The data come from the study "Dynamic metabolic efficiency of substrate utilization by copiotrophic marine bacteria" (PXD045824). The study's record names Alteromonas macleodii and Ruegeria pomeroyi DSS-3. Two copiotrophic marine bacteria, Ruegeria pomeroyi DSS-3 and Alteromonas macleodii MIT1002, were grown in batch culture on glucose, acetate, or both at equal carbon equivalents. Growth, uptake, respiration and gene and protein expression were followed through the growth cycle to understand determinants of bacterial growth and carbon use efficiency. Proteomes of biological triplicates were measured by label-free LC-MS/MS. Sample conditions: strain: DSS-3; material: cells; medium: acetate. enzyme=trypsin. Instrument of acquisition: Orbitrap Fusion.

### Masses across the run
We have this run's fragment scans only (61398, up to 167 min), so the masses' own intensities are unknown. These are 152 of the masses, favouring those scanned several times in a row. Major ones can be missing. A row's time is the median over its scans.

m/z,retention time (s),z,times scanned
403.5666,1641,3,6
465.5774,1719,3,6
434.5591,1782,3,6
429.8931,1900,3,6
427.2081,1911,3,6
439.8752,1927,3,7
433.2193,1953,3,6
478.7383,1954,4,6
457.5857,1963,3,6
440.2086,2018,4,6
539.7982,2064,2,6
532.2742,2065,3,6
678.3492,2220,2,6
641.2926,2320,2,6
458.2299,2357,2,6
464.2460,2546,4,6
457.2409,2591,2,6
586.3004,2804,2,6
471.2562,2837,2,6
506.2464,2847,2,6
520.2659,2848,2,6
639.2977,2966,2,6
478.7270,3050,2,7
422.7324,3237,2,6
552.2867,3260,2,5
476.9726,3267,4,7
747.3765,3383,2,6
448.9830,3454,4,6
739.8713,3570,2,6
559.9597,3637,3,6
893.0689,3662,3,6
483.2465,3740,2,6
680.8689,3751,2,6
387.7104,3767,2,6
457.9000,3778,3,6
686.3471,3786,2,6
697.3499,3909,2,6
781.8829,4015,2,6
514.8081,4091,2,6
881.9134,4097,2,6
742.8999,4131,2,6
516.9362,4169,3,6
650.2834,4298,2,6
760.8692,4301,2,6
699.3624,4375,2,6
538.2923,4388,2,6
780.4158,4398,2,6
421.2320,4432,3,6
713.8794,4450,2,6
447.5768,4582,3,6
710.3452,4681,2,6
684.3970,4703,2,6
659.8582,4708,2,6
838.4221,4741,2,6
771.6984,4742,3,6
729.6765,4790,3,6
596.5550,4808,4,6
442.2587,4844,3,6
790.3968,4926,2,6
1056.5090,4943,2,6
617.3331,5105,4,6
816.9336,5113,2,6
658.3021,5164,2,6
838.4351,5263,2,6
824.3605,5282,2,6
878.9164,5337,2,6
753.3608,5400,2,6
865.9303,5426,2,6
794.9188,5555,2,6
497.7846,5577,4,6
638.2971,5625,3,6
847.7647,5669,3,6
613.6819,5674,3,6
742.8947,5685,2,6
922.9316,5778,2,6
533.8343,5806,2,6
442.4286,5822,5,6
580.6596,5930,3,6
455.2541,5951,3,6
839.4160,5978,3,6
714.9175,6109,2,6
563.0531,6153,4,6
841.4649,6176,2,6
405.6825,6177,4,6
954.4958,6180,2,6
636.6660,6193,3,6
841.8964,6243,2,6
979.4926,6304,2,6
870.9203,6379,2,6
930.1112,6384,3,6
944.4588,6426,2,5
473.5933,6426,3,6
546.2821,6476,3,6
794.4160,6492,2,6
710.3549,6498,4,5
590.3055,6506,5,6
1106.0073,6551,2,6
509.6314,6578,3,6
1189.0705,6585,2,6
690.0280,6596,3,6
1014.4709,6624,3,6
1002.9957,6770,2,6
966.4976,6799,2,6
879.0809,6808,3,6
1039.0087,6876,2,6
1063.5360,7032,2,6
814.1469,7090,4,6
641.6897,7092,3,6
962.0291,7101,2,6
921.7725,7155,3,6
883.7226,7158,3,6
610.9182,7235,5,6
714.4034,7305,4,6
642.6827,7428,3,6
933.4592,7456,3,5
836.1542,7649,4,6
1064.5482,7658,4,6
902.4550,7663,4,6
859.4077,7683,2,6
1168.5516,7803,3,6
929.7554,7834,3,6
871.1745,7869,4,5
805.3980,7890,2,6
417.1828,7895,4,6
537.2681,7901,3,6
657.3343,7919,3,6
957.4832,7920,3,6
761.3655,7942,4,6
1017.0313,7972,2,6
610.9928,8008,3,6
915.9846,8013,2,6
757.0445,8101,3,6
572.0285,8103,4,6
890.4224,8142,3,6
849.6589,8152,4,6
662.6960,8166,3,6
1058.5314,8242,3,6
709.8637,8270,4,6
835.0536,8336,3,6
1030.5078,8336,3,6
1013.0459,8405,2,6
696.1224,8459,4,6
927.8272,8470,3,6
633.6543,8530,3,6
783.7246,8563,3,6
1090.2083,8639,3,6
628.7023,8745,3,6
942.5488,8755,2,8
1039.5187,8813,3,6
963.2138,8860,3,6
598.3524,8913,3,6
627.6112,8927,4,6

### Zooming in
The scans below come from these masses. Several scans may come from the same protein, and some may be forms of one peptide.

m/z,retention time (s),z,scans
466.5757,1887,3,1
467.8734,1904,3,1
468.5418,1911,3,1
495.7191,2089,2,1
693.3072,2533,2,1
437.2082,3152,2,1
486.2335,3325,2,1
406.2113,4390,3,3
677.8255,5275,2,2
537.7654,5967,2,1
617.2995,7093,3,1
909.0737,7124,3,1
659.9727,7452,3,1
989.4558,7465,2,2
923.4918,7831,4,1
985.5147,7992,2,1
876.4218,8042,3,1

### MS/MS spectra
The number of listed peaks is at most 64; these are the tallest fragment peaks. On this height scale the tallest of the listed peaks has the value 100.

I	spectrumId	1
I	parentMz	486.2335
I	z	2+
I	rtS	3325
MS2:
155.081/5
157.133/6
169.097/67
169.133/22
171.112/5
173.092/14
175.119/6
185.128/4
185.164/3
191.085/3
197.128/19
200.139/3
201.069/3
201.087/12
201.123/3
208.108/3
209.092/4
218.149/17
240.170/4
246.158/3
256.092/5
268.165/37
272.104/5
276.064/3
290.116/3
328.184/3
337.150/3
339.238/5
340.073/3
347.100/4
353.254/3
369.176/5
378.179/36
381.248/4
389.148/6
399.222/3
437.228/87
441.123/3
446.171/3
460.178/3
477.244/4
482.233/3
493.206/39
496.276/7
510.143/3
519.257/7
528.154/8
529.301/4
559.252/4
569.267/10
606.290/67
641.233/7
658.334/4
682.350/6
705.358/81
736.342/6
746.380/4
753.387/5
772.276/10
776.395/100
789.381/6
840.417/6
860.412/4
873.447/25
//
Putative peptide: MSALSGYSR
Match probability: 0.90
From: Orc1-like AAA ATPase domain-containing protein (SPOA0203, Q5LL26)
Interpreted peaks: [(175.119, "y1"), (191.085, "a2"), (201.069, "b2-H2O"), (272.104, "b3-H2O"), (290.116, "b3"), (482.233, "y4"), (569.267, "y5"), (682.350, "y6"), (753.387, "y7"), (840.417, "y8")]
Probable second peptide in the scan: VPAVIDC(+57.02)AK [z=2] - b2 197.128, y2 218.149, b3 268.165, y3 378.179, y4 493.206, y5 606.290, y6 705.358, y7 776.395, y8 873.447

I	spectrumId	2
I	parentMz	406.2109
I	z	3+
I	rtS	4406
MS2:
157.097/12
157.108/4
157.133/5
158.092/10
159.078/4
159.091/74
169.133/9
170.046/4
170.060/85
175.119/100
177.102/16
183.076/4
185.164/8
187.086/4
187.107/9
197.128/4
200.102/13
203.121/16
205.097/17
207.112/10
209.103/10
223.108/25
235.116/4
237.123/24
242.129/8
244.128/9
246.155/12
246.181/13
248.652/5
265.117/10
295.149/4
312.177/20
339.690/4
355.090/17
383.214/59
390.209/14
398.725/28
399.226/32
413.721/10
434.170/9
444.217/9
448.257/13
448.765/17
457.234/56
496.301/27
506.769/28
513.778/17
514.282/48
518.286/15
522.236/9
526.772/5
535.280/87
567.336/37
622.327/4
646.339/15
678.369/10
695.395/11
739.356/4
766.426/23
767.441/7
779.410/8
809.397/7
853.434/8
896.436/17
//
Putative peptide: WTYAQALAHR
Match probability: 0.99
From: ATPase (SPO2113, Q5LRL2)
Interpreted peaks: [(157.108, "y1-H2O"), (158.092, "y1-NH3"), (159.091, "imm(W)"), (175.119, "y1"), (248.652, "y4 2+"), (295.149, "y2-NH3"), (312.177, "y2"), (339.690, "y6-NH3 2+"), (383.214, "y3"), (496.301, "y4"), (506.769, "y9-H2O 2+"), (522.236, "b4"), (567.336, "y5"), (678.369, "y6-NH3"), (695.395, "y6"), (766.426, "y7")]

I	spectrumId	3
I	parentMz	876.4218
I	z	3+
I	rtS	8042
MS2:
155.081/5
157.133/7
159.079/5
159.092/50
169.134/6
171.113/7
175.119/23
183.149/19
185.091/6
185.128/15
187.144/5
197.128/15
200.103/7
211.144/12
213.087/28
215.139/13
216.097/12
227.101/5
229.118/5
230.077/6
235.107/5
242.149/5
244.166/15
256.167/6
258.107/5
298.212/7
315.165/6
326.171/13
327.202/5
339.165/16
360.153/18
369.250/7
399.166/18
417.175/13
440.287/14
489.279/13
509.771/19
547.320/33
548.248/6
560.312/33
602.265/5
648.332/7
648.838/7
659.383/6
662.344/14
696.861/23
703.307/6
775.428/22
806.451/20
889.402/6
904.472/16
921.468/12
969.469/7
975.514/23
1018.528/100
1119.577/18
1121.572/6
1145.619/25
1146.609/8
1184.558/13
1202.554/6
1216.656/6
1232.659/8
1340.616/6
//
Putative peptide: ETWFETLC(+57.02)AQELTPDFVASVQR
Match probability: 0.90
From: Lipoprotein, putative (SPO1349, Q5LTR4)
Interpreted peaks: [(159.092, "imm(W)"), (171.113, "VA internal"), (175.119, "y1"), (187.144, "TL-CO internal"), (197.128, "TL-H2O internal"), (200.103, "AQ internal"), (213.087, "b2-H2O"), (215.139, "TL internal"), (258.107, "QE internal"), (315.165, "SVQ internal"), (360.153, "PDF internal"), (399.166, "b3-H2O"), (417.175, "b3"), (489.279, "y4"), (509.771, "y9 2+"), (560.312, "y5"), (659.383, "y6"), (806.451, "y7"), (889.402, "b7-H2O"), (921.468, "y8"), (1018.528, "y9"), (1119.577, "y10"), (1232.659, "y11")]
Probable second peptide in the scan: ALLAALDGSC(+57.02)ETPIAGLAELDGTTLR [z=3] - b2 185.128, b3 298.212, b4 369.250, b5 440.287, y5 547.320, y6 662.344, y7 775.428, y8 904.472, y9 975.514, y11 1145.619, y12 1216.656

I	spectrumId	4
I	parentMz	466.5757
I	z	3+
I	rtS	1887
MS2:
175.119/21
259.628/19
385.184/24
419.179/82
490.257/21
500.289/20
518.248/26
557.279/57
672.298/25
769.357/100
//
Putative peptide: no confident match

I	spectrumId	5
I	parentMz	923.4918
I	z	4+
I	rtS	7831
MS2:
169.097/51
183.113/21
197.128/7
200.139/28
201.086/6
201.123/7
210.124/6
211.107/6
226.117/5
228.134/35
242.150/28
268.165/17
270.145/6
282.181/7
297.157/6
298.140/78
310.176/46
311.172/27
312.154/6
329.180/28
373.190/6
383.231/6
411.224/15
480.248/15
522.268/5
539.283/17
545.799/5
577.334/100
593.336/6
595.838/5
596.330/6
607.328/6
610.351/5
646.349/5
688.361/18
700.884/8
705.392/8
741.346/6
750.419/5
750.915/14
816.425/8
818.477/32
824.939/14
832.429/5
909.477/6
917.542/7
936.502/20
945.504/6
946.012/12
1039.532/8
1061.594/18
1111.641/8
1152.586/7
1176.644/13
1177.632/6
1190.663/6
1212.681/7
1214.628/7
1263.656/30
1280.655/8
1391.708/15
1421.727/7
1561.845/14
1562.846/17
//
Putative peptide: QVTPAIIETVTHQVMLQPAEIQSDGSVLQPAVYK
Match probability: 0.90
From: Lipoprotein, putative (SPO1349, Q5LTR4)
Interpreted peaks: [(169.097, "PA internal"), (183.113, "VT-H2O internal"), (200.139, "a2"), (201.086, "AE internal"), (201.123, "VT internal"), (210.124, "b2-H2O"), (211.107, "b2-NH3"), (226.117, "QP internal"), (228.134, "b2"), (242.150, "LQ internal"), (268.165, "PAV internal"), (270.145, "TPA internal"), (282.181, "PAI internal"), (297.157, "QPA internal"), (298.140, "PAE internal"), (310.176, "y2"), (311.172, "b3-H2O"), (312.154, "b3-NH3"), (329.180, "b3"), (373.190, "MLQ internal"), (383.231, "TPAI internal"), (411.224, "PAEI internal"), (480.248, "b5-NH3"), (539.283, "PAEIQ internal"), (577.334, "y5"), (593.336, "b6-NH3"), (610.351, "b6"), (688.361, "y6-NH3"), (700.884, "b13-H2O 2+"), (705.392, "y6"), (750.419, "b14-H2O 2+"), (750.915, "b14-NH3 2+"), (816.425, "b15-NH3 2+"), (818.477, "y7"), (824.939, "b15 2+"), (917.542, "y8"), (936.502, "b9-NH3"), (945.504, "b17 2+"), (946.012, "b17 2+ iso1"), (1061.594, "y10"), (1214.628, "b22 2+"), (1263.656, "y12"), (1391.708, "y13")]

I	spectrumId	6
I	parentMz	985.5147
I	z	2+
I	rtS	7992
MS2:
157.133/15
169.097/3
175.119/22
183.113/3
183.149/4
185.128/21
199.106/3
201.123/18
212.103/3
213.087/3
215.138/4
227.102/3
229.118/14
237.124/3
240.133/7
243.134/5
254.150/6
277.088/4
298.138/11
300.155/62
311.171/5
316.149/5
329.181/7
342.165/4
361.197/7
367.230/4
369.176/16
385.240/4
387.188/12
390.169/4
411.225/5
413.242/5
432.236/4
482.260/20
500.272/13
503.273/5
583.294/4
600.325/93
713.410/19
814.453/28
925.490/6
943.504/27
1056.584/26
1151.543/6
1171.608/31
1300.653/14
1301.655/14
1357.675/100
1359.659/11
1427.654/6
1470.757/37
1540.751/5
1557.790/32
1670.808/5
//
Putative peptide: ALDLSLGEDLETLPAAWR
Match probability: 0.99
From: Orc1-like AAA ATPase domain-containing protein (SPOA0203, Q5LL26)
Interpreted peaks: [(157.133, "a2"), (169.097, "PA internal"), (175.119, "y1"), (183.113, "LS-H2O internal"), (185.128, "b2"), (201.123, "LS internal"), (215.138, "TL internal"), (229.118, "LD internal"), (240.133, "PAA internal"), (243.134, "LE internal"), (298.138, "DLS-H2O internal"), (300.155, "b3"), (316.149, "DLS internal"), (361.197, "y2"), (387.188, "SLGE internal"), (413.242, "b4"), (432.236, "y3"), (482.260, "b5-H2O"), (500.272, "b5"), (503.273, "y4"), (583.294, "y5-NH3"), (600.325, "y5"), (713.410, "y6"), (814.453, "y7"), (925.490, "y8-H2O"), (943.504, "y8"), (1056.584, "y9"), (1171.608, "y10"), (1300.653, "y11"), (1301.655, "y11 iso1"), (1357.675, "y12"), (1470.757, "y13"), (1540.751, "y14-NH3"), (1557.790, "y14")]

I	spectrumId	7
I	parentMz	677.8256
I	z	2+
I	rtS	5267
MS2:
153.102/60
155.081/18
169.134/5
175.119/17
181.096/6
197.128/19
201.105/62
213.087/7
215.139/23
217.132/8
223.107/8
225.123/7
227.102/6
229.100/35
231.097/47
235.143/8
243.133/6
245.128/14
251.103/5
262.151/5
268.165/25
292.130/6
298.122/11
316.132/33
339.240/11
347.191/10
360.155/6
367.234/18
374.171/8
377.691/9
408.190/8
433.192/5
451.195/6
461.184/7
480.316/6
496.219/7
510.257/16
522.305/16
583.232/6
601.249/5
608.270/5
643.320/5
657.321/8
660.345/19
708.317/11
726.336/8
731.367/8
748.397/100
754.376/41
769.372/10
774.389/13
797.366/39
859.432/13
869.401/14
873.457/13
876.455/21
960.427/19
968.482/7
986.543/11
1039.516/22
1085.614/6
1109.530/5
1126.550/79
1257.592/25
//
Putative peptide: PMSYQPEFLSR
Match probability: 0.99
From: ATPase (SPO2113, Q5LRL2)
Interpreted peaks: [(175.119, "y1"), (201.105, "a2"), (223.107, "SY-CO internal"), (227.102, "PE internal"), (229.100, "b2"), (251.103, "SY internal"), (262.151, "y2"), (292.130, "YQ internal"), (298.122, "b3-H2O"), (316.132, "b3"), (374.171, "PEF internal"), (461.184, "b4-H2O"), (522.305, "y4"), (731.367, "y6-NH3"), (748.397, "y6"), (859.432, "y7-NH3"), (876.455, "y7"), (1039.516, "y8"), (1109.530, "y9-NH3"), (1126.550, "y9"), (1257.592, "y10")]

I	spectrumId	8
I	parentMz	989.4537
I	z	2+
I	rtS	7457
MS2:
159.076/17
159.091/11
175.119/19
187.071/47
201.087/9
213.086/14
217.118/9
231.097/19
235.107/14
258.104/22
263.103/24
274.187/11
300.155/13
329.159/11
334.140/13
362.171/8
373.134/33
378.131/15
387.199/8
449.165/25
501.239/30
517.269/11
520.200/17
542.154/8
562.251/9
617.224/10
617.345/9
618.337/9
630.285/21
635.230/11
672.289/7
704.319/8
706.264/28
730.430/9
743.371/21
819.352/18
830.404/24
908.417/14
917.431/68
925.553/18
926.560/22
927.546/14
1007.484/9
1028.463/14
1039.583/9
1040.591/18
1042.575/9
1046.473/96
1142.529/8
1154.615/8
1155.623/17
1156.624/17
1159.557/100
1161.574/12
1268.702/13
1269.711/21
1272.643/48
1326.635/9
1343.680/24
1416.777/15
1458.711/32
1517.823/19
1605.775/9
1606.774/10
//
Putative peptide: DAADFDALIESSLENRPD
Match probability: 0.99
From: ATPase (SPO2113, Q5LRL2)
Interpreted peaks: [(159.076, "a2"), (187.071, "b2"), (213.086, "y2-H2O"), (231.097, "y2"), (235.107, "DF-CO internal"), (258.104, "b3"), (263.103, "DF internal"), (300.155, "DAL internal"), (334.140, "ADF internal"), (373.134, "b4"), (378.131, "DFD internal"), (387.199, "y3"), (449.165, "ADFD internal"), (501.239, "y4"), (520.200, "b5"), (617.224, "b6-H2O"), (630.285, "y5"), (635.230, "b6"), (706.264, "b7"), (743.371, "y6"), (819.352, "b8"), (830.404, "y7"), (917.431, "y8"), (1028.463, "y9-H2O"), (1046.473, "y9"), (1142.529, "y10-NH3"), (1159.557, "y10"), (1272.643, "y11"), (1326.635, "y12-NH3"), (1343.680, "y12"), (1458.711, "y13"), (1605.775, "y14"), (1606.774, "y14 iso1")]

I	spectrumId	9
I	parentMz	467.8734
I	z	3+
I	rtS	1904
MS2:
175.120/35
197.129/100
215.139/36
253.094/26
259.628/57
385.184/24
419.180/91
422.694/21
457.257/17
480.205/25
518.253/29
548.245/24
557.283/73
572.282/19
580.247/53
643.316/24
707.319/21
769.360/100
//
Putative peptide: EIAEDHADAM(+15.99)QR
Match probability: 0.90
From: Orc1-like AAA ATPase domain-containing protein (SPOA0203, Q5LL26)
Interpreted peaks: [(175.120, "y1"), (215.139, "a2"), (422.694, "y7 2+"), (457.257, "y4-CH4SO"), (480.205, "y8 2+"), (548.245, "y10-CH4SO 2+"), (572.282, "y5-CH4SO"), (580.247, "y10 2+"), (643.316, "y6-CH4SO"), (707.319, "y6")]
Probable second peptide in the scan: HGSHVLPDSSAHR [z=3] - b4 419.180, b5 518.253, y5 557.283, y7 769.360

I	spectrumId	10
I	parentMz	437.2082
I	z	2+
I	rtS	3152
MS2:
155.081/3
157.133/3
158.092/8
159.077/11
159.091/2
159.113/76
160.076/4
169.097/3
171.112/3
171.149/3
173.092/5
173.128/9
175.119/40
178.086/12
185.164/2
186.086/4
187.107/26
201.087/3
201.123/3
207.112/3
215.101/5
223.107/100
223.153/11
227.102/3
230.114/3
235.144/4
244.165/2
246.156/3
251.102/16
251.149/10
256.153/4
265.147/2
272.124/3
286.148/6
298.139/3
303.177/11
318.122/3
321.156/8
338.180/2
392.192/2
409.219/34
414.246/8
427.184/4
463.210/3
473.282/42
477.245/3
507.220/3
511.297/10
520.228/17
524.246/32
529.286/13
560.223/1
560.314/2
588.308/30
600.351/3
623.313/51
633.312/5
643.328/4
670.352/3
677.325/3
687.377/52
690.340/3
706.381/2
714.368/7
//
Putative peptide: SYVDAYR
Match probability: 0.99
From: Orc1-like AAA ATPase domain-containing protein (SPOA0203, Q5LL26)
Interpreted peaks: [(158.092, "y1-NH3"), (175.119, "y1"), (223.107, "a2"), (251.102, "b2"), (321.156, "y2-NH3"), (338.180, "y2"), (392.192, "y3-NH3"), (409.219, "y3"), (507.220, "y4-NH3"), (524.246, "y4"), (623.313, "y5")]

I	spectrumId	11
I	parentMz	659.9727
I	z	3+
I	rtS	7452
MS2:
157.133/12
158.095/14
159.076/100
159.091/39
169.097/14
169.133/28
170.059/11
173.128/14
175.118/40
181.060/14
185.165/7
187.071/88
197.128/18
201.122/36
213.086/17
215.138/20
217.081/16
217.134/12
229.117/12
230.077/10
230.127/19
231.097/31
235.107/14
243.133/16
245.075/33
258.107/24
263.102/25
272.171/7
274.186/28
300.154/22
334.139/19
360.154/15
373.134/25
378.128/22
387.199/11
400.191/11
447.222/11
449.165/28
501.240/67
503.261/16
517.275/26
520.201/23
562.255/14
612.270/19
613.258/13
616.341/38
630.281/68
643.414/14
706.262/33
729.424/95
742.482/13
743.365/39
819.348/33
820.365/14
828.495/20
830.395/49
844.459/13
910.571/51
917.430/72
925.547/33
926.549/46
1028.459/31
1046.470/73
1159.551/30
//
Same neutral mass as scan 8, in a different charge state and at about the same time. Shared peaks include that scan's y3, y4, y5, y6, y7, y8, y9 and y10.
Putative peptide: DAADFDALIESSLENRPD
Match probability: 0.99
From: ATPase (SPO2113, Q5LRL2)
Interpreted peaks: [(159.076, "a2"), (173.128, "SL-CO internal"), (187.071, "b2"), (201.122, "SL internal"), (213.086, "y2-H2O"), (215.138, "IE-CO internal"), (217.081, "ES internal"), (231.097, "y2"), (235.107, "DF-CO internal"), (243.133, "IE internal"), (258.107, "b3"), (263.102, "DF internal"), (300.154, "DAL internal"), (334.139, "ADF internal"), (373.134, "b4"), (378.128, "DFD internal"), (387.199, "y3"), (400.191, "ENR internal"), (447.222, "FDAL internal"), (449.165, "ADFD internal"), (501.240, "y4"), (520.201, "b5"), (612.270, "y5-H2O"), (613.258, "y5-NH3"), (630.281, "y5"), (706.262, "b7"), (743.365, "y6"), (819.348, "b8"), (830.395, "y7"), (917.430, "y8"), (1028.459, "y9-H2O"), (1046.470, "y9"), (1159.551, "y10")]

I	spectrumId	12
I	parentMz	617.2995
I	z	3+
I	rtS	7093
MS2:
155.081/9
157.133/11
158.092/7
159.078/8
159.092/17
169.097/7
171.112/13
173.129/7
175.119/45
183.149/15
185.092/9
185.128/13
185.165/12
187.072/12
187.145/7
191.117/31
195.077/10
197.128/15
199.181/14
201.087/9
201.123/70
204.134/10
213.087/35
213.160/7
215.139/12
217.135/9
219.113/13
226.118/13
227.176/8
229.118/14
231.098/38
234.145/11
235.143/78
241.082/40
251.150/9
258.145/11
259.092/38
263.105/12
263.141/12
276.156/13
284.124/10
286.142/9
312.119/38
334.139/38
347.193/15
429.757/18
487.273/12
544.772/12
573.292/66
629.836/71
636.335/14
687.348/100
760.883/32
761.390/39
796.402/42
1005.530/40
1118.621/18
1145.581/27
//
Putative peptide: EEAFDLGDDLRELAEK
Match probability: 0.99
From: Orc1-like AAA ATPase domain-containing protein (SPOA0203, Q5LL26)
Interpreted peaks: [(157.133, "LA-CO internal"), (171.112, "LG internal"), (185.128, "LA internal"), (191.117, "AF-CO internal"), (201.087, "EA internal"), (201.123, "DL-CO internal"), (219.113, "AF internal"), (229.118, "DL internal"), (231.098, "a2"), (241.082, "b2-H2O"), (258.145, "y2-H2O"), (259.092, "b2"), (263.105, "FD internal"), (276.156, "y2"), (286.142, "DLG internal"), (312.119, "b3-H2O"), (334.139, "AFD internal"), (347.193, "y3"), (429.757, "y7 2+"), (487.273, "y8 2+"), (573.292, "y10 2+"), (629.836, "y11 2+"), (687.348, "y12 2+"), (760.883, "y13 2+"), (761.390, "y13 2+ iso1"), (796.402, "y14 2+"), (1145.581, "y10")]

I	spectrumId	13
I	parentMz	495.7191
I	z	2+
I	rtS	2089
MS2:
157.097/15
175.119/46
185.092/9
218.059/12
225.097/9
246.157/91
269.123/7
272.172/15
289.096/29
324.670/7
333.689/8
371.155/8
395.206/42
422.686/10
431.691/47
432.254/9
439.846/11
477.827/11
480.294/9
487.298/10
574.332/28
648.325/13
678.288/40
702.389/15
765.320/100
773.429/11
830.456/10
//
Putative peptide: GAPSGEMDAR
Match probability: 0.99
From: Lipoprotein, putative (SPO1349, Q5LTR4)
Interpreted peaks: [(157.097, "PS-CO internal"), (175.119, "y1"), (185.092, "PS internal"), (246.157, "y2"), (371.155, "PSGE internal"), (422.686, "y8-H2O 2+"), (431.691, "y8 2+"), (678.288, "y6"), (765.320, "y7")]

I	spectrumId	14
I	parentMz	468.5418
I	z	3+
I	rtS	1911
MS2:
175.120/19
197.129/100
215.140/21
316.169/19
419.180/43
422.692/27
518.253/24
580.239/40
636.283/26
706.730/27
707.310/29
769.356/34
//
Putative peptide: EIAEDHADAM(+15.99)QR via the M+2 peak
Match probability: 0.90
From: Orc1-like AAA ATPase domain-containing protein (SPOA0203, Q5LL26)
Interpreted peaks: [(175.120, "y1"), (215.140, "a2"), (422.692, "y7 2+"), (580.239, "y10 2+"), (636.283, "y5"), (707.310, "y6")]

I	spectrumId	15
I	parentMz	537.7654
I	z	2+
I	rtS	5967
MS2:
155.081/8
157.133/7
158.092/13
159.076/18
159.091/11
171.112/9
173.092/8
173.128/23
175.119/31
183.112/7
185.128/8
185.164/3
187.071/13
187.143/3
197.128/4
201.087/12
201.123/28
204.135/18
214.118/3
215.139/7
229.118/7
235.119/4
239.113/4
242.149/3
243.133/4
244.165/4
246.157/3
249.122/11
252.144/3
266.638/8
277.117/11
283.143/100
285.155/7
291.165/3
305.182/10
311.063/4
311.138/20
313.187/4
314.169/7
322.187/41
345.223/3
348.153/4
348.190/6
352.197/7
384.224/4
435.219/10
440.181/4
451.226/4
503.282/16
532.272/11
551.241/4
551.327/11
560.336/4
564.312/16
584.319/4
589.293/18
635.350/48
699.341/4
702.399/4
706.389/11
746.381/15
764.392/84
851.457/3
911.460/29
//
Putative peptide: YFEALEFR
Match probability: 0.99
From: Orc1-like AAA ATPase domain-containing protein (SPOA0203, Q5LL26)
Interpreted peaks: [(157.133, "AL-CO internal"), (158.092, "y1-NH3"), (173.092, "EA-CO internal"), (175.119, "y1"), (185.128, "AL internal"), (201.087, "EA internal"), (215.139, "LE-CO internal"), (243.133, "LE internal"), (249.122, "FE-CO internal"), (277.117, "FE internal"), (283.143, "a2"), (311.138, "b2"), (314.169, "EAL internal"), (322.187, "y2"), (348.153, "FEA internal"), (440.181, "b3"), (451.226, "y3"), (564.312, "y4"), (635.350, "y5"), (746.381, "y6-H2O"), (764.392, "y6"), (911.460, "y7")]

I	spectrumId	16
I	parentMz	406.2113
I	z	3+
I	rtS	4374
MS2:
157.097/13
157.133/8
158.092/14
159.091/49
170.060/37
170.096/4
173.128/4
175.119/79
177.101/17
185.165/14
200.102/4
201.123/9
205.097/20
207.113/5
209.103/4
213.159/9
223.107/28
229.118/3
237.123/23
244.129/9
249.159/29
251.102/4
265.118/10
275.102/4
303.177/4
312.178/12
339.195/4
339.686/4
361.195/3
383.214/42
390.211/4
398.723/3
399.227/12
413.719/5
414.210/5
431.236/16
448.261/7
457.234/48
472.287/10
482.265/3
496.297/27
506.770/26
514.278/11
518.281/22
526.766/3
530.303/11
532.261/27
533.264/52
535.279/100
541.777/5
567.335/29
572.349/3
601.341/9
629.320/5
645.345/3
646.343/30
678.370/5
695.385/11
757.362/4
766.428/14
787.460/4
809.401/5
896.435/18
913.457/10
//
Same precursor as scan 2. Recurring here: scan 2's y1, y2, y3, y4, y5, y6 and y7.
Putative peptide: WTYAQALAHR
Match probability: 0.99
From: ATPase (SPO2113, Q5LRL2)
Interpreted peaks: [(158.092, "y1-NH3"), (159.091, "imm(W)"), (175.119, "y1"), (312.178, "y2"), (339.686, "y6-NH3 2+"), (383.214, "y3"), (496.297, "y4"), (506.770, "y9-H2O 2+"), (567.335, "y5"), (678.370, "y6-NH3"), (695.385, "y6"), (766.428, "y7")]

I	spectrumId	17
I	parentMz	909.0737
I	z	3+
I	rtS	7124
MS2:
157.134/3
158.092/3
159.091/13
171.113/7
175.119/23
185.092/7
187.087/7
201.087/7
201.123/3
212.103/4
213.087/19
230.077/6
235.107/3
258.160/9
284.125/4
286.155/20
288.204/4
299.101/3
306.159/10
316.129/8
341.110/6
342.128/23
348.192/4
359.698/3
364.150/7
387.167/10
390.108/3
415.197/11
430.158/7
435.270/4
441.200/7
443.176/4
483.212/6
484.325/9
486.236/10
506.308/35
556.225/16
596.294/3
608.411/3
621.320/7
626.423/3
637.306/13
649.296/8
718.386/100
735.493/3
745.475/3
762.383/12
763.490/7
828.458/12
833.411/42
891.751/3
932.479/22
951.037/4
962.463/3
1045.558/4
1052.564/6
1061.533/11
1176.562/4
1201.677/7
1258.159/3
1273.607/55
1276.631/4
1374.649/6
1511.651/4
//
Putative peptide: VWEAYLAENDC(+57.02)TPDEVDPDAFIR
Match probability: 0.99
From: ATPase (SPO2113, Q5LRL2)
Interpreted peaks: [(158.092, "y1-NH3"), (159.091, "imm(W)"), (175.119, "y1"), (185.092, "PD-CO internal"), (201.087, "EA internal"), (213.087, "PD internal"), (230.077, "ND internal"), (235.107, "AY internal"), (258.160, "a2"), (284.125, "PDA internal"), (286.155, "b2"), (288.204, "y2"), (316.129, "WE internal"), (342.128, "PDE internal"), (348.192, "AYL internal"), (359.698, "y6 2+"), (364.150, "EAY internal"), (387.167, "WEA internal"), (390.108, "NDC(+57.02) internal"), (415.197, "b3"), (430.158, "AEND internal"), (435.270, "y3"), (441.200, "PDEV internal"), (443.176, "TPDE internal"), (486.236, "b4"), (506.308, "y4"), (556.225, "PDEVD internal"), (637.306, "y11 2+"), (649.296, "b5"), (718.386, "y6"), (762.383, "b6"), (833.411, "b7"), (932.479, "y8"), (962.463, "b8"), (1061.533, "y9"), (1176.562, "y10"), (1273.607, "y11"), (1374.649, "y12")]

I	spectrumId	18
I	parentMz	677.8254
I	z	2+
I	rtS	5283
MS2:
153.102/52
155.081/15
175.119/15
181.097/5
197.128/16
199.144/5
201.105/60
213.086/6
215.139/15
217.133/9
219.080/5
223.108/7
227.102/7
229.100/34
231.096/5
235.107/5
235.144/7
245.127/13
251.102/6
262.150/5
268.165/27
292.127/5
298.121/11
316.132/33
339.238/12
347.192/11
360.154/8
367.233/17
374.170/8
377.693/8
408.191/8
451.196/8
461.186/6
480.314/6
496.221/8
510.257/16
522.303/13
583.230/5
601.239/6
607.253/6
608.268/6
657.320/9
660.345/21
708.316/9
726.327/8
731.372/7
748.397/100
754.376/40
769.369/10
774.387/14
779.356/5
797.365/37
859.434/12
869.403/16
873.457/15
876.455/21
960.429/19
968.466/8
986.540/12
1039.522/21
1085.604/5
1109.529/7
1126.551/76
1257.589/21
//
Same precursor as scan 7 and at about the same time. The peaks in common include scan 7's y1, y2, y4, y6, y7, y8, y9 and y10.
Putative peptide: PMSYQPEFLSR
Match probability: 0.99
From: ATPase (SPO2113, Q5LRL2)
Interpreted peaks: [(175.119, "y1"), (201.105, "a2"), (219.080, "MS internal"), (223.108, "SY-CO internal"), (227.102, "PE internal"), (229.100, "b2"), (245.127, "y2-NH3"), (251.102, "SY internal"), (262.150, "y2"), (292.127, "YQ internal"), (298.121, "b3-H2O"), (316.132, "b3"), (374.170, "PEF internal"), (461.186, "b4-H2O"), (522.303, "y4"), (607.253, "b5"), (731.372, "y6-NH3"), (748.397, "y6"), (859.434, "y7-NH3"), (876.455, "y7"), (1039.522, "y8"), (1109.529, "y9-NH3"), (1126.551, "y9"), (1257.589, "y10")]

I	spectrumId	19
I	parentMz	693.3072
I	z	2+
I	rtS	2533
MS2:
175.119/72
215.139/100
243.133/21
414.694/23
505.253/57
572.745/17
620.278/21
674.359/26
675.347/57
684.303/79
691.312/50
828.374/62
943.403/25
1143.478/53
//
Compared with scan 9, the neutral mass is about 16.00 Da lighter. The peaks in common include that scan's y1. Moved by the same mass, divided by the ion's charge: that scan's y6 to 691.312, y7 2+ to 414.694.
Putative peptide: EIAEDHADAMQR
Match probability: 0.99
From: Orc1-like AAA ATPase domain-containing protein (SPOA0203, Q5LL26)
Interpreted peaks: [(175.119, "y1"), (215.139, "a2"), (243.133, "b2"), (414.694, "y7 2+"), (505.253, "y4"), (620.278, "y5"), (684.303, "precursor-H2O 2+"), (691.312, "y6"), (828.374, "y7"), (943.403, "y8"), (1143.478, "y10")]

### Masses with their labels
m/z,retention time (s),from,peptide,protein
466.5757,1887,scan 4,no label,-
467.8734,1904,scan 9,EIAEDHADAM(+15.99)QR,Orc1-like AAA ATPase domain-containing protein (Q5LL26)
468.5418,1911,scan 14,EIAEDHADAM(+15.99)QR via the M+2 peak,Orc1-like AAA ATPase domain-containing protein (Q5LL26)
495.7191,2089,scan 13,GAPSGEMDAR,"Lipoprotein, putative (Q5LTR4)"
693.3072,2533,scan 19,EIAEDHADAMQR,Orc1-like AAA ATPase domain-containing protein (Q5LL26)
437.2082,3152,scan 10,SYVDAYR,Orc1-like AAA ATPase domain-containing protein (Q5LL26)
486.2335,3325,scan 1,MSALSGYSR,Orc1-like AAA ATPase domain-containing protein (Q5LL26)
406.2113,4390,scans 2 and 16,WTYAQALAHR,ATPase (Q5LRL2)
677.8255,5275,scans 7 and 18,PMSYQPEFLSR,ATPase (Q5LRL2)
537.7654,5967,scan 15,YFEALEFR,Orc1-like AAA ATPase domain-containing protein (Q5LL26)
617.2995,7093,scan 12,EEAFDLGDDLRELAEK,Orc1-like AAA ATPase domain-containing protein (Q5LL26)
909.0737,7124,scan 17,VWEAYLAENDC(+57.02)TPDEVDPDAFIR,ATPase (Q5LRL2)
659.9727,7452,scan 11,DAADFDALIESSLENRPD,ATPase (Q5LRL2)
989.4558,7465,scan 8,DAADFDALIESSLENRPD,ATPase (Q5LRL2)
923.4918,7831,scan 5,QVTPAIIETVTHQVMLQPAEIQSDGSVLQPAVYK,"Lipoprotein, putative (Q5LTR4)"
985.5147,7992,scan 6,ALDLSLGEDLETLPAAWR,Orc1-like AAA ATPase domain-containing protein (Q5LL26)
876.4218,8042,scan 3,ETWFETLC(+57.02)AQELTPDFVASVQR,"Lipoprotein, putative (Q5LTR4)"

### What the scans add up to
- Scans 1, 6, 9, 10, 12, 14, 15 and 19: 6 peptides of Orc1-like AAA ATPase domain-containing protein (SPOA0203, Q5LL26). These scans cover residues 662-679, 693-708, 786-793, 797-808, 878-884 and 1038-1046 of its 1099 residues.
- Scans 2, 7, 8, 11, 16, 17 and 18: 4 peptides of ATPase (SPO2113, Q5LRL2). These scans cover residues 222-265 and 290-307 of its 307 residues.
- Scans 3, 5 and 13: 3 peptides of Lipoprotein, putative (SPO1349, Q5LTR4). These scans cover residues 54-87, 100-121 and 131-140 of its 175 residues.